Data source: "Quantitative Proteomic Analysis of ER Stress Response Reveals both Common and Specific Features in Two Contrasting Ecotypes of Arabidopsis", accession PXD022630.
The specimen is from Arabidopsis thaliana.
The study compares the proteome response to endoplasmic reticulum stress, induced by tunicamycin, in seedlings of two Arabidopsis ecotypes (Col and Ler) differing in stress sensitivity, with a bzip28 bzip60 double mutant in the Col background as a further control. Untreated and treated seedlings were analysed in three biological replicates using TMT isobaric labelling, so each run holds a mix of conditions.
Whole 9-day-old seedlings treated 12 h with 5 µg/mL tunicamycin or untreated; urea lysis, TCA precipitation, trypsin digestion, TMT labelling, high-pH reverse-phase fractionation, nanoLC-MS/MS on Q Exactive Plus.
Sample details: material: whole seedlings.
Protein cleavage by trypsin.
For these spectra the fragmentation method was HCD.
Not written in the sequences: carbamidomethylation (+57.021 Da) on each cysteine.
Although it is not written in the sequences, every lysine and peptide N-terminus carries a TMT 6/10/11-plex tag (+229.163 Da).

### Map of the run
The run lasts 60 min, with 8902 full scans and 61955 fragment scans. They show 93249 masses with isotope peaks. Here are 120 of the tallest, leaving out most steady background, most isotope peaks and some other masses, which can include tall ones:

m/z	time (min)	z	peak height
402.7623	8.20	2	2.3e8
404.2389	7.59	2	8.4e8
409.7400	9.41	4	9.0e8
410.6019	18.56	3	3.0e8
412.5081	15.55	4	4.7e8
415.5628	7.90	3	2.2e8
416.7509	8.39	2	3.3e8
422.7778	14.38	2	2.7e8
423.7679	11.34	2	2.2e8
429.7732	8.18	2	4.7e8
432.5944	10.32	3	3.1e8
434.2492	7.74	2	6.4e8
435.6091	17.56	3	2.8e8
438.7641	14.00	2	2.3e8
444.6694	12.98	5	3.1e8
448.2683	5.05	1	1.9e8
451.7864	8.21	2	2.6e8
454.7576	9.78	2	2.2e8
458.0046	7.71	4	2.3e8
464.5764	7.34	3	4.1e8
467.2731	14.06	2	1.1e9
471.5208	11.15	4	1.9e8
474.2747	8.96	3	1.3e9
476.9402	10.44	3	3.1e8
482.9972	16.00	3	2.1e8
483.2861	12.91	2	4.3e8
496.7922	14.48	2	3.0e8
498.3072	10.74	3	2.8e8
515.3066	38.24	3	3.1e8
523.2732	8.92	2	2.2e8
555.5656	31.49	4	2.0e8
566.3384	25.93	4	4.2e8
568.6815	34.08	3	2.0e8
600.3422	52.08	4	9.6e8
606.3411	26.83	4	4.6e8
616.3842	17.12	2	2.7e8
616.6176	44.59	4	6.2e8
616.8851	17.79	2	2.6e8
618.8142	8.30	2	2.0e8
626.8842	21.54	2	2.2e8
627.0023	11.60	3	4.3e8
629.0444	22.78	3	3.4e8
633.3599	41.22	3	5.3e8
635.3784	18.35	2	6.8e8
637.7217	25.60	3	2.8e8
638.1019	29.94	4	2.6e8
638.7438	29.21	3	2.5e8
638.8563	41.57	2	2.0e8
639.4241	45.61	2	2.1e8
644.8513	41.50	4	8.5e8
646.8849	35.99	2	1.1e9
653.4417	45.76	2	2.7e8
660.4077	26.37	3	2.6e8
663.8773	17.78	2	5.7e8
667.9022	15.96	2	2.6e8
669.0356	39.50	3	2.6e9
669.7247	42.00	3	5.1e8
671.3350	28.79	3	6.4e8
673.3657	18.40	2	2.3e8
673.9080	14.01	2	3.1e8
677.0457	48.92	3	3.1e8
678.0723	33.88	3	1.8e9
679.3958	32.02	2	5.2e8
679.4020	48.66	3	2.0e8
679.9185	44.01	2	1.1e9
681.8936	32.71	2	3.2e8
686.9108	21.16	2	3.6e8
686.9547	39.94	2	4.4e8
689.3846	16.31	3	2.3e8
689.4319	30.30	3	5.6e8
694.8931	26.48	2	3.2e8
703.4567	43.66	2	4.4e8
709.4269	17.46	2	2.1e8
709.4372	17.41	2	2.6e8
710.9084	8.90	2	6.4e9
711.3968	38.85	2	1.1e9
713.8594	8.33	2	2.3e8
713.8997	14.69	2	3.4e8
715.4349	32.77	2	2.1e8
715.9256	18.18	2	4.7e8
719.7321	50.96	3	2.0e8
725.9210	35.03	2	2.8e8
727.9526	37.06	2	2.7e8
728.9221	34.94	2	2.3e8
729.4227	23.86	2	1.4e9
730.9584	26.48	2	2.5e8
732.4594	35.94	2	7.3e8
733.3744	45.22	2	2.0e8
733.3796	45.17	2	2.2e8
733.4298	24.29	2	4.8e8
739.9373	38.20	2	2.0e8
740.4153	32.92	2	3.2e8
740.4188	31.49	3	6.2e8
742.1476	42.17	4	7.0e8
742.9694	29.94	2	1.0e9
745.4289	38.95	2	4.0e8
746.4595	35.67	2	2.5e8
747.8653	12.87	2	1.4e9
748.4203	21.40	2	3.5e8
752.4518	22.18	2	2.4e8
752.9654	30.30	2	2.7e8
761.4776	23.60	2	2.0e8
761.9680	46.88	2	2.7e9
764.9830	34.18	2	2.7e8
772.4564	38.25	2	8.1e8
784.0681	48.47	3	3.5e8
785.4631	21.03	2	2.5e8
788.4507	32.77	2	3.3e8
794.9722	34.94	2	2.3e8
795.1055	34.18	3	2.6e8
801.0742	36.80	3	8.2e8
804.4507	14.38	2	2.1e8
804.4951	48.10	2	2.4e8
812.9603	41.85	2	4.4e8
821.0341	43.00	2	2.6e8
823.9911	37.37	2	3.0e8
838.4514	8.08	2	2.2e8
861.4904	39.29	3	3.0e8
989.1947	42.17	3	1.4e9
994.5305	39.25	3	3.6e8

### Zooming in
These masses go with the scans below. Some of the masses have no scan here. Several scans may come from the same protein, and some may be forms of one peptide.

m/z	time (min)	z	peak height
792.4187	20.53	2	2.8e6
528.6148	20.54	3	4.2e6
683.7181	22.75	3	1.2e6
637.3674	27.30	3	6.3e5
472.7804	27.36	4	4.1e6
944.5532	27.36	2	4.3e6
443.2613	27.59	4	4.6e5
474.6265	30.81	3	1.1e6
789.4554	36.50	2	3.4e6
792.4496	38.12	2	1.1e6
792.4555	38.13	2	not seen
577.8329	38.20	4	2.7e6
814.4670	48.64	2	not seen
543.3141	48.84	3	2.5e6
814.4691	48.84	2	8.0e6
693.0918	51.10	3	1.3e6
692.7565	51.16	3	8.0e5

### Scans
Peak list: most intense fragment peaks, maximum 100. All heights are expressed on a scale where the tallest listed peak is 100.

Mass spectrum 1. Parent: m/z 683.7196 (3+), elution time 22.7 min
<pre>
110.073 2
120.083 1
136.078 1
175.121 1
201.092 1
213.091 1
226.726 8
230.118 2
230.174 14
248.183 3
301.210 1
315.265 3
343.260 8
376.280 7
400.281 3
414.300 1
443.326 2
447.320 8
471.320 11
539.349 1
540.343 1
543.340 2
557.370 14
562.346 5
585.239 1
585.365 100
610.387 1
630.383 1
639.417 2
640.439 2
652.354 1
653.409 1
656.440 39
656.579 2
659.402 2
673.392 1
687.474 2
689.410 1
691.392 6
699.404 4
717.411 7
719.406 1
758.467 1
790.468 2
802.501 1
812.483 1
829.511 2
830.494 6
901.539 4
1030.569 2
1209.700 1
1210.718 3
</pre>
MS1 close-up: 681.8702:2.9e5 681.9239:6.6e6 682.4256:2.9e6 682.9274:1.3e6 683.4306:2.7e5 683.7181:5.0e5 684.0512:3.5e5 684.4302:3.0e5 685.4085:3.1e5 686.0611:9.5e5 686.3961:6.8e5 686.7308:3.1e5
Assignments: cleaved tag = 230.174 | y2 = 447.320 | b5 = 717.411 | y1 = 376.280 | b6 = 830.494 | y4 = 691.392 | y3 = 562.346 | b7 = 901.539 | b5-H2O = 699.404 | y5 = 790.468 | b8 = 1030.569 | b3 = 543.340 | a5 = 689.410 | b2 = 414.300 | a6 = 802.501 | y4-H2O = 673.392 | b6-H2O = 812.483 | b4 = 630.383 | b1 = 301.210
Interpretation: ALESSIAETQVEN[Deamidated]AK [secure]

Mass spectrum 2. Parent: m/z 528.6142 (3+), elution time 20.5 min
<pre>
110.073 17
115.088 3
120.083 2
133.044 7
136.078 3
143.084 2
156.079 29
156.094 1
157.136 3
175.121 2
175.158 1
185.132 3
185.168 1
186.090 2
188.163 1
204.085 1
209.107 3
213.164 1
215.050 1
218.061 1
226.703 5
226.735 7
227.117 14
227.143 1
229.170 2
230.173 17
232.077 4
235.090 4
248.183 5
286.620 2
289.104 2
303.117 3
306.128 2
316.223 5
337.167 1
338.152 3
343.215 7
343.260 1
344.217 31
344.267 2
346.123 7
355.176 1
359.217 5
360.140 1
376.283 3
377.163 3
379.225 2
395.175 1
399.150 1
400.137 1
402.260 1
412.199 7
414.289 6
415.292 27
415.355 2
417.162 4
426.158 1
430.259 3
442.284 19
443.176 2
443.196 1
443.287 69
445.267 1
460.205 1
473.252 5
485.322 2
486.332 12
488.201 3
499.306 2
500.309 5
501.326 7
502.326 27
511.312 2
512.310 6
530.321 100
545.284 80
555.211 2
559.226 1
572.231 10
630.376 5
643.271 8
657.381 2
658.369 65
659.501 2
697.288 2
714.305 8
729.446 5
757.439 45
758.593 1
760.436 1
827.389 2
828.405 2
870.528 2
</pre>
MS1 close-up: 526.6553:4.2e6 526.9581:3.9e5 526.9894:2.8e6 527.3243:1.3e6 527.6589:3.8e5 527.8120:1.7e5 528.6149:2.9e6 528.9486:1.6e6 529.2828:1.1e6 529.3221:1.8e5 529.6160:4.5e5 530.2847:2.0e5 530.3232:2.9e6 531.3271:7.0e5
Assignments: b3 = 545.284 | b4 = 658.369 | b5 = 757.439 | y1 = 156.079 | Imm-H = 110.073 | cleaved tag = 230.173 | y2 = 227.117 | y5 = 572.231 | y6 = 643.271 | y7 = 714.305 | y4 = 412.199 | internal-CGQ = 346.123 | Imm-C(cam) = 133.044 | b1 = 359.217 | a5 = 729.446 | a4 = 630.376 | internal-ACGQ = 417.162 | y3-NH3 = 338.152 | b2 = 430.259 | y2-H2O = 209.107 | internal-AAC = 303.117 | y8 = 827.389 | y5 2+ = 286.620 | b6 = 870.528 | y8 M+1 = 828.405 | y7-NH3 = 697.288 | y5-NH3 = 555.211 | internal-ACG = 289.104 | internal-AACG = 360.140 | y4-NH3 = 395.175 | y3-H2O = 337.167 | y3 = 355.176 | a2 = 402.260
Interpretation: EADIVIAACGQAH [secure]

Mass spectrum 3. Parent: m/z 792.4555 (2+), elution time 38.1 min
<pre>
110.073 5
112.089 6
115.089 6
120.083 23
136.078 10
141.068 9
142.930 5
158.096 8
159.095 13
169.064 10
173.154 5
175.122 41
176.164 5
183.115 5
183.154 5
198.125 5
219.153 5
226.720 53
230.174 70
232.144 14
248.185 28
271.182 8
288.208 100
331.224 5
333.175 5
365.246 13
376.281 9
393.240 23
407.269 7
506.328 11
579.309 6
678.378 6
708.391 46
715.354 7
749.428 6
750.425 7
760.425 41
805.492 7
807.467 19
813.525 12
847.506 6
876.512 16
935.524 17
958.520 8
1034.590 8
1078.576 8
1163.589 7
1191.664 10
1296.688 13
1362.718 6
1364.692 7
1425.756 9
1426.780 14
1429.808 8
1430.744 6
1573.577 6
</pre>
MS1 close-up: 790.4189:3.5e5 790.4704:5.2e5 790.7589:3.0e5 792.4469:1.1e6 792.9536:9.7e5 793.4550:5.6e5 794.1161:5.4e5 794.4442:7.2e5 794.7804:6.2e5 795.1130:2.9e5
Assignments: y2 = 288.208 | cleaved tag = 230.174 | b4 = 708.391 | y6-NH3 = 760.425 | y1 = 175.122 | Imm-F = 120.083 | b1 = 393.240 | b5 = 807.467 | b6 = 935.524 | y7 = 876.512 | b9 = 1296.688 | a1 = 365.246 | b2 = 506.328 | y10 = 1191.664 | Imm-Y = 136.078 | y2-NH3 = 271.182 | y1-NH3 = 158.096 | y9 = 1078.576 | b7 = 1034.590 | Imm-R-NH3 = 112.089
Interpretation: YLSDVQVFDLR [secure]

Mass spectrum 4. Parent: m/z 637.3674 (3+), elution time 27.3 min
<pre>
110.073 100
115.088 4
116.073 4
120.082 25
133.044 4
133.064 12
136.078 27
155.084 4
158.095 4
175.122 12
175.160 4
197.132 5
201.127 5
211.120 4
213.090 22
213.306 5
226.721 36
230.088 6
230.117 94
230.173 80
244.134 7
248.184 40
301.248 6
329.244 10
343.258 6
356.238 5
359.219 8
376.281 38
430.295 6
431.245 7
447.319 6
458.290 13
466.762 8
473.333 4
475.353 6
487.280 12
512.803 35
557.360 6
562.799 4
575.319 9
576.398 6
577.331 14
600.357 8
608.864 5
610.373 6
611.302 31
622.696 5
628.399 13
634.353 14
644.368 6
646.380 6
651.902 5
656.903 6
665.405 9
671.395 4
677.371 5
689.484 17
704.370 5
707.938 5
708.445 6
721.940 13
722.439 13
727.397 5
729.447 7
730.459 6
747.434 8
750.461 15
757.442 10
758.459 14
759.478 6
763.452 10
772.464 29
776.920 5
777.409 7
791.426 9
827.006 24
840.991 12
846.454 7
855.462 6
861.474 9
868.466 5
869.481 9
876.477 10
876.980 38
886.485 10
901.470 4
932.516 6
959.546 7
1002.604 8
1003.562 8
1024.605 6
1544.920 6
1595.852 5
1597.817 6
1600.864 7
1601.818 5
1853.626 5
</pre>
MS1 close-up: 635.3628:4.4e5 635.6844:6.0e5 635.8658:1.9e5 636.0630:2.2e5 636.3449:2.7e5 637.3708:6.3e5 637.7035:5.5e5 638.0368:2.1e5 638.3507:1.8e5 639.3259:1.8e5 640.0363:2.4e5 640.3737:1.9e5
Assignments: cleaved tag = 230.173 | y1 = 376.281 | y7 2+ = 512.803 | y4 = 689.484 | y8 2+ = 577.331 | b2 = 458.290 | b4 = 628.399 | b5 = 757.442 | b6 = 886.485 | b1 = 329.244 | y12 2+ = 791.426 | a5 = 729.447 | a2 = 430.295 | y7 = 1024.605 | b3 = 557.360 | y2 = 475.353 | y3 = 576.398 | a5 M+1 = 730.459 | a1 = 301.248 | y10 2+ = 677.371 | b6-H2O = 868.466
Interpretation: VEVAEEPTDITVK + a sodium ion in place of a proton (+21.982 Da) (site open) [probable]

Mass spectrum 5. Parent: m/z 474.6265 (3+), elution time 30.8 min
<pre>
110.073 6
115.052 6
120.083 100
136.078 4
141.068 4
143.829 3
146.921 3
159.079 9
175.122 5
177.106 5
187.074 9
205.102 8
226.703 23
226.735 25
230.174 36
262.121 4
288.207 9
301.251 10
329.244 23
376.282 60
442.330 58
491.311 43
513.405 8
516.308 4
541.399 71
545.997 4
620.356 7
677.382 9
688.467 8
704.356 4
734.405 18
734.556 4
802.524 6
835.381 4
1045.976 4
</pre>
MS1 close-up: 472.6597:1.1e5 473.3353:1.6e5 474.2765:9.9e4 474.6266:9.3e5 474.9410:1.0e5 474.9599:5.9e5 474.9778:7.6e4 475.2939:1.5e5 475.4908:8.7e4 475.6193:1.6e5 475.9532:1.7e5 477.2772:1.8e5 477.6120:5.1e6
Assignments: Imm-F = 120.083 | b3 = 541.399 | y1 = 376.282 | b2 = 442.330 | y2 = 491.311 | cleaved tag = 230.174 | b1 = 329.244 | y5 = 734.405 | a1 = 301.251 | internal-GE-CO = 159.079 | internal-GE = 187.074 | y4 = 677.382 | internal-FG = 205.102 | b4 = 688.467 | a3 = 513.405 | y3 = 620.356 | internal-GG = 115.052 | b6 = 802.524 | internal-FG-CO = 177.106 | internal-FGG = 262.121
Interpretation: VLVFGGEDK [secure]

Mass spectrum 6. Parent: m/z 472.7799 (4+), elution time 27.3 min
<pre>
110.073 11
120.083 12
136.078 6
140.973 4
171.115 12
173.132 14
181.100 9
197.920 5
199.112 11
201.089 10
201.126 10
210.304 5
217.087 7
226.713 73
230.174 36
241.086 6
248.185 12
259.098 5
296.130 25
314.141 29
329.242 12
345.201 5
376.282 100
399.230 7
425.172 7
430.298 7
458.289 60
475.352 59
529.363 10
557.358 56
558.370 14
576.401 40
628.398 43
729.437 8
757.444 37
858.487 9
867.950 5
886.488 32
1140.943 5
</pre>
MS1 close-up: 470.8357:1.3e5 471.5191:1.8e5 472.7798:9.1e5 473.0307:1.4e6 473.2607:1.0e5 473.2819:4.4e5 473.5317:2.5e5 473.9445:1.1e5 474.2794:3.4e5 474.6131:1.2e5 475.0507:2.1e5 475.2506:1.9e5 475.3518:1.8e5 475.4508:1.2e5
Relative to scan 4, the neutral mass is about 21.99 Da lighter. Shared peaks include scan 4's b2, b3, b4, b5, b6, y1, y2 and y3.
Assignments: y1 = 376.282 | b2 = 458.289 | y2 = 475.352 | b3 = 557.358 | b4 = 628.398 | y3 = 576.401 | b5 = 757.444 | cleaved tag = 230.174 | b6 = 886.488 | internal-PTD = 314.141 | internal-PTD-H2O = 296.130 | b3 M+1 = 558.370 | internal-TV-CO = 173.132 | internal-VA = 171.115 | b1 = 329.242 | internal-PT = 199.112 | internal-AE = 201.089 | internal-TV = 201.126 | a3 = 529.363 | internal-PT-H2O = 181.100 | a6 = 858.487 | a5 = 729.437 | internal-TD = 217.087 | a2 = 430.298 | internal-EE-H2O = 241.086 | internal-EE = 259.098
Interpretation: VEVAEEPTDITVK [secure]

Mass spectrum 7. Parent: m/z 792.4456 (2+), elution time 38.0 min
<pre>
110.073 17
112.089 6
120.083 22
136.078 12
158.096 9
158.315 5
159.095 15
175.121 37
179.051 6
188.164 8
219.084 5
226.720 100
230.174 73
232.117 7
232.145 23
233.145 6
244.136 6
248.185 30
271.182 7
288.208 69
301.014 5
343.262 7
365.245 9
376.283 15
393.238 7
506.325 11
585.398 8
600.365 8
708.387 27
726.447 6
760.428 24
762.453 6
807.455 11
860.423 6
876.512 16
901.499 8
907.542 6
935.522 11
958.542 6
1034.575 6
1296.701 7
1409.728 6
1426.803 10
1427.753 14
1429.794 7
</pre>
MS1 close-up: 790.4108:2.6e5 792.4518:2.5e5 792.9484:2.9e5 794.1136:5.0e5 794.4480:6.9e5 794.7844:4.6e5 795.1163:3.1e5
Same precursor as scan 3 and at about the same time. Recurring here: that scan's b4, b5, b6, b7, b9, y1, y2 and y7.
Assignments: cleaved tag = 230.174 | y2 = 288.208 | y1 = 175.121 | b4 = 708.387 | Imm-F = 120.083 | y7 = 876.512 | Imm-Y = 136.078 | b5 = 807.455 | b2 = 506.325 | b6 = 935.522 | y1-NH3 = 158.096 | a1 = 365.245 | y2-NH3 = 271.182 | b1 = 393.238 | b9 = 1296.701 | Imm-R-NH3 = 112.089 | b7 = 1034.575
Interpretation: YLSDVQVFDLR [secure]

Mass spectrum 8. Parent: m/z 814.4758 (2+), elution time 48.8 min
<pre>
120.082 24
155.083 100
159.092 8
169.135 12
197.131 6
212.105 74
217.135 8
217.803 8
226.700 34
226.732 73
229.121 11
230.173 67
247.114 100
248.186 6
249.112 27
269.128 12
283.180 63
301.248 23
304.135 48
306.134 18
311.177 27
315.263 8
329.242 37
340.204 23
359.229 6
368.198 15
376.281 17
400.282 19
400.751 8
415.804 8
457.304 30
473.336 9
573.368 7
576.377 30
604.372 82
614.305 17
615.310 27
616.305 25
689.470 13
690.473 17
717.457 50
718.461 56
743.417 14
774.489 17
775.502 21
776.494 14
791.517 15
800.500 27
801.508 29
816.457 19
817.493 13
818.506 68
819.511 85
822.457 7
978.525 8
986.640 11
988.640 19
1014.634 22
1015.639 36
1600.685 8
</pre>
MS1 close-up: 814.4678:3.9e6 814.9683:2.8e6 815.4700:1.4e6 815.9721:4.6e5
Assignments: y2 = 247.114 | b4 = 604.372 | internal-PGG = 212.105 | b6 = 818.506 | cleaved tag = 230.173 | b5 = 717.457 | y3 = 304.135 | b1 = 329.242 | b3 = 457.304 | a4 = 576.377 | internal-VPGG = 311.177 | b6-H2O = 800.500 | Imm-F = 120.082 | a1 = 301.248 | b8 = 1014.634 | b2 = 400.282 | y7 = 614.305 | internal-PGGVG = 368.198 | a5 = 689.470 | a8 = 986.640
Interpretation: VAGFITPVPGGVGPM [secure]

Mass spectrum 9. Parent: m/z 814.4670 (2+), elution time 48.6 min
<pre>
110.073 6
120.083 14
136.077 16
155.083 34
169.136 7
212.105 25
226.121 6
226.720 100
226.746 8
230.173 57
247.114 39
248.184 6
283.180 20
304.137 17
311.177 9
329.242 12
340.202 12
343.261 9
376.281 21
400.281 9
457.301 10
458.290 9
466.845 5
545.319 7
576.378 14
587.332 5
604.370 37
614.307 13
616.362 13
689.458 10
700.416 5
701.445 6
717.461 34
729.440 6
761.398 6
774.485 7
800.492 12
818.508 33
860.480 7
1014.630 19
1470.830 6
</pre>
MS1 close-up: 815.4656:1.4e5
The same precursor as scan 8 and at about the same time. The peaks in common include scan 8's b3, b4, b5, b6, b8, y2, y3 and y7.
Assignments: cleaved tag = 230.173 | y2 = 247.114 | b4 = 604.370 | b5 = 717.461 | b6 = 818.508 | internal-PGG = 212.105 | b8 = 1014.630 | y3 = 304.137 | Imm-F = 120.083 | a4 = 576.378 | y7 = 614.307 | b6-H2O = 800.492 | b1 = 329.242 | a5 = 689.458 | b3 = 457.301 | internal-VPGG = 311.177 | b2 = 400.281
Interpretation: VAGFITPVPGGVGPM [secure]

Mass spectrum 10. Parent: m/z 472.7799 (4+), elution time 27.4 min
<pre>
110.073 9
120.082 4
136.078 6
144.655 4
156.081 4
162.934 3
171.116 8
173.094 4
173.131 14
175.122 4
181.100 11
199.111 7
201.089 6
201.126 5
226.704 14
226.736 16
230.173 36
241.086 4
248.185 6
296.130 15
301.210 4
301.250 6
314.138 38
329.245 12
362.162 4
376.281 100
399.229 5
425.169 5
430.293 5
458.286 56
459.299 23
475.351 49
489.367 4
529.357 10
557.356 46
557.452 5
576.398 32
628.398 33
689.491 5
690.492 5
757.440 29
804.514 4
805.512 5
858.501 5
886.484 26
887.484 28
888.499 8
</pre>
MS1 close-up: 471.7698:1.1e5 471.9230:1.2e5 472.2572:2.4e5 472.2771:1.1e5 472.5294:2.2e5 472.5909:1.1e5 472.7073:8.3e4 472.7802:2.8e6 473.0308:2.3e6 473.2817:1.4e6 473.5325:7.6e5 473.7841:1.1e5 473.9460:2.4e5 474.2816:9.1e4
Same precursor as scan 6 and at about the same time. Shared peaks include scan 6's b2, b3, b4, b5, b6, y1, y2 and y3.
Assignments: y1 = 376.281 | b2 = 458.286 | y2 = 475.351 | b3 = 557.356 | internal-PTD = 314.138 | cleaved tag = 230.173 | b4 = 628.398 | y3 = 576.398 | b5 = 757.440 | b6 M+1 = 887.484 | b6 = 886.484 | internal-PTD-H2O = 296.130 | internal-TV-CO = 173.131 | b1 = 329.245 | internal-PT-H2O = 181.100 | a3 = 529.357 | b6 M+2 = 888.499 | internal-VA = 171.116 | internal-PT = 199.111 | internal-AE = 201.089 | a1 = 301.250 | a2 = 430.293 | internal-TV = 201.126 | y4 = 689.491 | y5 = 804.514 | internal-AE-CO = 173.094
Interpretation: VEVAEEPTDITVK [secure]

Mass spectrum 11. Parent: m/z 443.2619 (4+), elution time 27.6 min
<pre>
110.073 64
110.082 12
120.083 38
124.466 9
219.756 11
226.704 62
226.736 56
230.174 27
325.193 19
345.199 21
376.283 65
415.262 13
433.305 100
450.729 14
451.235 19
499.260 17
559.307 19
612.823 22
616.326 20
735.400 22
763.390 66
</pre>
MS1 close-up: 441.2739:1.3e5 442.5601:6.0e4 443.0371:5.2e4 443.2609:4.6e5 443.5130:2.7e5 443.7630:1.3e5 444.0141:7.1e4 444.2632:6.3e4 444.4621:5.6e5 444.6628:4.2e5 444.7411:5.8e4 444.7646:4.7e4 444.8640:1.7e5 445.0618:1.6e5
Assignments: y2 = 433.305 | b5 = 763.390 | y1 = 376.283 | Imm-H = 110.073 | Imm-F = 120.083 | cleaved tag = 230.174 | a5 = 735.400 | b9 2+ = 612.823 | b1 = 345.199 | b4 = 616.326 | b3 = 559.307 | internal-PLN = 325.193 | b7 2+ = 499.260 | b6 2+ = 450.729
Interpretation: DVDGFHPLNIGK [secure]

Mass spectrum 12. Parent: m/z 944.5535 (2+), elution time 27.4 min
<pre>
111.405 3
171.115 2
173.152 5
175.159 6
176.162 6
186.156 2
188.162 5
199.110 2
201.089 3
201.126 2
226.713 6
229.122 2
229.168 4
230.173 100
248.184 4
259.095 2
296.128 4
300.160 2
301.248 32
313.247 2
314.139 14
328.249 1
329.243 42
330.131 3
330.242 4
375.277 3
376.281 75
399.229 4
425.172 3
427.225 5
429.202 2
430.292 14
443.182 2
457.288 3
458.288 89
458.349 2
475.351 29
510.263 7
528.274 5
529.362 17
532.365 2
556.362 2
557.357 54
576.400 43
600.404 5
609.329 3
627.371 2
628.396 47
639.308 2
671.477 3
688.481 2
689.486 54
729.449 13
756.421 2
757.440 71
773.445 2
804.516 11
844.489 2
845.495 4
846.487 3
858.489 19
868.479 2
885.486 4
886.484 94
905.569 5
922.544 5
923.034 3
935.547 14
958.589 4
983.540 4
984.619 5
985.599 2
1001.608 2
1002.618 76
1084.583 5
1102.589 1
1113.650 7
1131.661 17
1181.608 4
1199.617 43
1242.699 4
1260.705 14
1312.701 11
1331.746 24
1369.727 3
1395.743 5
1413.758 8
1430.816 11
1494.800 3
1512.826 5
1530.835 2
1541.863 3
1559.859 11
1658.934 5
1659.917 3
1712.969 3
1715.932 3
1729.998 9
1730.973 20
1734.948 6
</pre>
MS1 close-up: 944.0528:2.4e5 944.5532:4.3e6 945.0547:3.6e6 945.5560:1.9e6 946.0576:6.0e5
Same neutral mass as scan 6, at another charge and at about the same time. Shared peaks include that scan's b2, b3, b4, b5, b6, y1, y2 and y3.
Assignments: cleaved tag = 230.173 | b6 = 886.484 | b2 = 458.288 | y7 = 1002.618 | y1 = 376.281 | b5 = 757.440 | b3 = 557.357 | y4 = 689.486 | b4 = 628.396 | y3 = 576.400 | b9 = 1199.617 | b1 = 329.243 | a1 = 301.248 | y2 = 475.351 | y10 = 1331.746 | a6 = 858.489 | a3 = 529.362 | y8 = 1131.661 | internal-PTD = 314.139 | a2 = 430.292 | parent-H2O 2+ = 935.547 | y9 = 1260.705 | a5 = 729.449 | y12 = 1559.859 | y5 = 804.516 | b10 = 1312.701 | y11 = 1430.816 | b11 = 1413.758 | y8-H2O = 1113.650 | b11-H2O = 1395.743 | internal-PTDI = 427.225 | internal-PTDIT = 528.274 | a4 = 600.404 | y6 = 905.569 | b12 = 1512.826 | b8 = 1084.583 | b9-H2O = 1181.608 | internal-PTD-H2O = 296.128 | b7 = 983.540 | b1 M+1 = 330.242 | y9-H2O = 1242.699 | b12-H2O = 1494.800 | internal-AE = 201.089 | internal-AEE = 330.131 | y4-H2O = 671.477 | b6-H2O = 868.479 | internal-PT = 199.110 | internal-EVAE = 429.202 | y7-NH3 = 985.599 | internal-VA = 171.115 | internal-TV = 201.126 | internal-EPTD = 443.182 | internal-EV = 229.122 | internal-EE = 259.095 | internal-EVA = 300.160
Interpretation: VEVAEEPTDITVK [secure]

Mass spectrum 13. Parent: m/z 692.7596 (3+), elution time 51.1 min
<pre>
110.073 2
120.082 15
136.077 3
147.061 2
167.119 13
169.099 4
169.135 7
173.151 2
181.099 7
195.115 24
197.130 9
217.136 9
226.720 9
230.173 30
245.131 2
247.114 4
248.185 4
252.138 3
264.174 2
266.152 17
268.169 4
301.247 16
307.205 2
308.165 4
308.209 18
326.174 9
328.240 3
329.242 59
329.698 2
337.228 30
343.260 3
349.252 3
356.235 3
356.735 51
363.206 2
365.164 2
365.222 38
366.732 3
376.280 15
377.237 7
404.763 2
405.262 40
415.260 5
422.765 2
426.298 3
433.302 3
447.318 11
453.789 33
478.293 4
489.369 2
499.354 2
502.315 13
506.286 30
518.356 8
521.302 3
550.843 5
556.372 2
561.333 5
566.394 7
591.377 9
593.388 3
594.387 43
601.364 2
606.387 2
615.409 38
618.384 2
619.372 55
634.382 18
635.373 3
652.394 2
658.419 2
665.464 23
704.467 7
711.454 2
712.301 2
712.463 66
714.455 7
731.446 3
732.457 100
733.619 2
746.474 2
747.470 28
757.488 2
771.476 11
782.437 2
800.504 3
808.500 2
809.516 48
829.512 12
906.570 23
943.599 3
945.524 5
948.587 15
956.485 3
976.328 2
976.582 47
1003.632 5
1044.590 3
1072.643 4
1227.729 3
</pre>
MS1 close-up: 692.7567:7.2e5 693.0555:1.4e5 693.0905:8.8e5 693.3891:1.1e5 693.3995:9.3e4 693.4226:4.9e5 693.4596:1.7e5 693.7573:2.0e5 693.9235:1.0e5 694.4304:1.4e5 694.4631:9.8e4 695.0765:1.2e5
Assignments: b4 = 732.457 | y5 = 712.463 | b3 = 619.372 | y5 2+ = 356.735 | y6 = 809.516 | b6 = 976.582 | y6 2+ = 405.262 | y4 = 615.409 | y7 2+ = 453.789 | cleaved tag = 230.173 | b2 = 506.286 | internal-PP = 195.115 | y7 = 906.570 | y4 2+ = 308.209 | internal-PPA = 266.152 | Imm-F = 120.082 | a6 = 948.587 | y1 = 376.280 | y8 2+ = 502.315 | internal-PP-CO = 167.119 | b5 = 829.512 | y2 = 447.318 | a3 = 591.377 | internal-PF-CO = 217.136 | y3 = 518.356 | a4 = 704.467 | y8 = 1003.632 | y9 2+ = 550.843 | a2 = 478.293 | internal-PA = 169.099 | internal-PF = 245.131 | b3-H2O = 601.364 | internal-PPPA = 363.206
Interpretation: FELLPFPPPPPPAAK [secure]

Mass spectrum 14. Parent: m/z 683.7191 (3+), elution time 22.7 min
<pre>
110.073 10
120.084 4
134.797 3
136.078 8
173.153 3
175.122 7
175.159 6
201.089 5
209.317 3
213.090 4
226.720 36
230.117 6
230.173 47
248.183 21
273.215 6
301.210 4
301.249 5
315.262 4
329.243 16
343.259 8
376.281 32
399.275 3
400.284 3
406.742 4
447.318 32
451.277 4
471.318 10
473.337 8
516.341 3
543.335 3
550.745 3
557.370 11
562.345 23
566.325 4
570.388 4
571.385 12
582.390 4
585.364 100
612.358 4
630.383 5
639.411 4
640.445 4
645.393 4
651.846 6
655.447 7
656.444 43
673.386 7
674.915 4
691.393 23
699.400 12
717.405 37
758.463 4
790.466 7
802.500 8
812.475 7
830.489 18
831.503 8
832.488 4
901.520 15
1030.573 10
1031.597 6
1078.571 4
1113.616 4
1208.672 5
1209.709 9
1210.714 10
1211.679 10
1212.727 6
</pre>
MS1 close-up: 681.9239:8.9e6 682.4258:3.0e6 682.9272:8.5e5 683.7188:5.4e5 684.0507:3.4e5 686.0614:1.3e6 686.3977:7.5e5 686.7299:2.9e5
The same precursor as scan 1 and at about the same time. The peaks in common include scan 1's b6, b7, b8, y1, y2, y3, y4 and y5.
Assignments: cleaved tag = 230.173 | b5 = 717.405 | y2 = 447.318 | y1 = 376.281 | y4 = 691.393 | y3 = 562.345 | b6 = 830.489 | b7 = 901.520 | b5-H2O = 699.400 | b8 = 1030.573 | a6 = 802.500 | b6 M+1 = 831.503 | y4-H2O = 673.386 | y5 = 790.466 | b6-H2O = 812.475 | a1 = 273.215 | b1 = 301.210 | b9-H2O = 1113.616 | b4-H2O = 612.358 | b3 = 543.335
Interpretation: ALESSIAETQVEN[Deamidated]AK [secure]

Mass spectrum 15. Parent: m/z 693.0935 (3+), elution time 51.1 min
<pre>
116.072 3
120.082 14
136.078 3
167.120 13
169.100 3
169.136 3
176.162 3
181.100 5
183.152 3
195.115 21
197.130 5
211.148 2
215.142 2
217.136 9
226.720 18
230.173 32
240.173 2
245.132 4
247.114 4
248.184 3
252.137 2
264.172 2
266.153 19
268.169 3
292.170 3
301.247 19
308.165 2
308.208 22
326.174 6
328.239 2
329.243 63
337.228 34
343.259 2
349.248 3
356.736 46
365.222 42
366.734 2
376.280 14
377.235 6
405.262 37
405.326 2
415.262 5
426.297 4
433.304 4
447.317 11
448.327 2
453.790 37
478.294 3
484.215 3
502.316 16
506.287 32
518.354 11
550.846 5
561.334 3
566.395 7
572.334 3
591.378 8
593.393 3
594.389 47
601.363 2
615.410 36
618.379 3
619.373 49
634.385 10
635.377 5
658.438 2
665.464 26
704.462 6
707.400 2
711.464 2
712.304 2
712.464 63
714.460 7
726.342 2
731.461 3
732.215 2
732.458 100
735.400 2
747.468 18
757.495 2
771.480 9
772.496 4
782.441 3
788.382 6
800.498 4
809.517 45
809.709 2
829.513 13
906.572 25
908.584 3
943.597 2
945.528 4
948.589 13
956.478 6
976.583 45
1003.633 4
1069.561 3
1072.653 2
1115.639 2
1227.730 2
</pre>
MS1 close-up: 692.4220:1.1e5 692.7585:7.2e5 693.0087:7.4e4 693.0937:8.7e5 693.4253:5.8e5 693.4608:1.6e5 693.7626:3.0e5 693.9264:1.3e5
Assignments: b4 = 732.458 | y5 = 712.464 | b3 = 619.373 | y5 2+ = 356.736 | b6 = 976.583 | y6 = 809.517 | y6 2+ = 405.262 | y7 2+ = 453.790 | y4 = 615.410 | cleaved tag = 230.173 | b2 = 506.287 | y7 = 906.572 | y4 2+ = 308.208 | internal-PP = 195.115 | internal-PPA = 266.153 | y8 2+ = 502.316 | y1 = 376.280 | Imm-F = 120.082 | internal-PP-CO = 167.120 | b5 = 829.513 | a6 = 948.589 | y2 = 447.317 | y3 = 518.354 | internal-PF-CO = 217.136 | a3 = 591.378 | a4 = 704.462 | y9 2+ = 550.846 | y8 = 1003.633 | internal-PF = 245.132 | internal-PA = 169.100 | a2 = 478.294 | internal-LP-CO = 183.152 | a1 = 349.248 | internal-PPP = 292.170 | internal-LP = 211.148 | b3-H2O = 601.363 | y2 M+1 = 448.327
Interpretation: FELLPFPPPPPPAAK isolated at M+1 [secure]

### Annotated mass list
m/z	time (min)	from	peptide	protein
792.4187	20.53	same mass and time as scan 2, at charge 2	EADIVIAACGQAH	FOLD2
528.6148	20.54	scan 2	EADIVIAACGQAH	FOLD2
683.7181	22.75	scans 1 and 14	ALESSIAETQVEN[Deamidated]AK	At5g04420 (Q9LZ83)
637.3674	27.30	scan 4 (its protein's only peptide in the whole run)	VEVAEEPTDITVK plus a sodium ion in place of a proton (+21.982 Da), site not determined	F20B24.1 (Q9SGZ2) (rests on one peptide)
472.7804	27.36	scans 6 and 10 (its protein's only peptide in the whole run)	VEVAEEPTDITVK	F20B24.1 (Q9SGZ2) (rests on one peptide)
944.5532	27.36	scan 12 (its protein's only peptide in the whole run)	VEVAEEPTDITVK	F20B24.1 (Q9SGZ2) (rests on one peptide)
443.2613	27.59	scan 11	DVDGFHPLNIGK	FOLD2
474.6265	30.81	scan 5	VLVFGGEDK	At5g04420 (Q9LZ83)
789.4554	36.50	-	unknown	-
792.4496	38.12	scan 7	YLSDVQVFDLR	At5g04420 (Q9LZ83)
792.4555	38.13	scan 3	YLSDVQVFDLR	At5g04420 (Q9LZ83)
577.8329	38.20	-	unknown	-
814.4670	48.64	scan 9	VAGFITPVPGGVGPM	FOLD2
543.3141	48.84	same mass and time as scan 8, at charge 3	VAGFITPVPGGVGPM	FOLD2
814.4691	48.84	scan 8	VAGFITPVPGGVGPM	FOLD2
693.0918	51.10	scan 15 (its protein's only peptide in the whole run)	FELLPFPPPPPPAAK isolated at M+1	OM64 (rests on one peptide)
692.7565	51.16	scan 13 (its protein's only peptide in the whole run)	FELLPFPPPPPPAAK	OM64 (rests on one peptide)

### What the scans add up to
- Scans 1, 3, 5, 7 and 14: 3 peptides of At5g04420 (T32M21_20, Q9LZ83). These scans cover residues 58-68, 165-173 and 411-425 of its 514 residues.
- Scans 2, 8, 9 and 11: 3 peptides of Bifunctional protein FolD 2 (FOLD2, Q9LHH7). These scans cover residues 125-136, 210-222 and 266-280 of its 299 residues.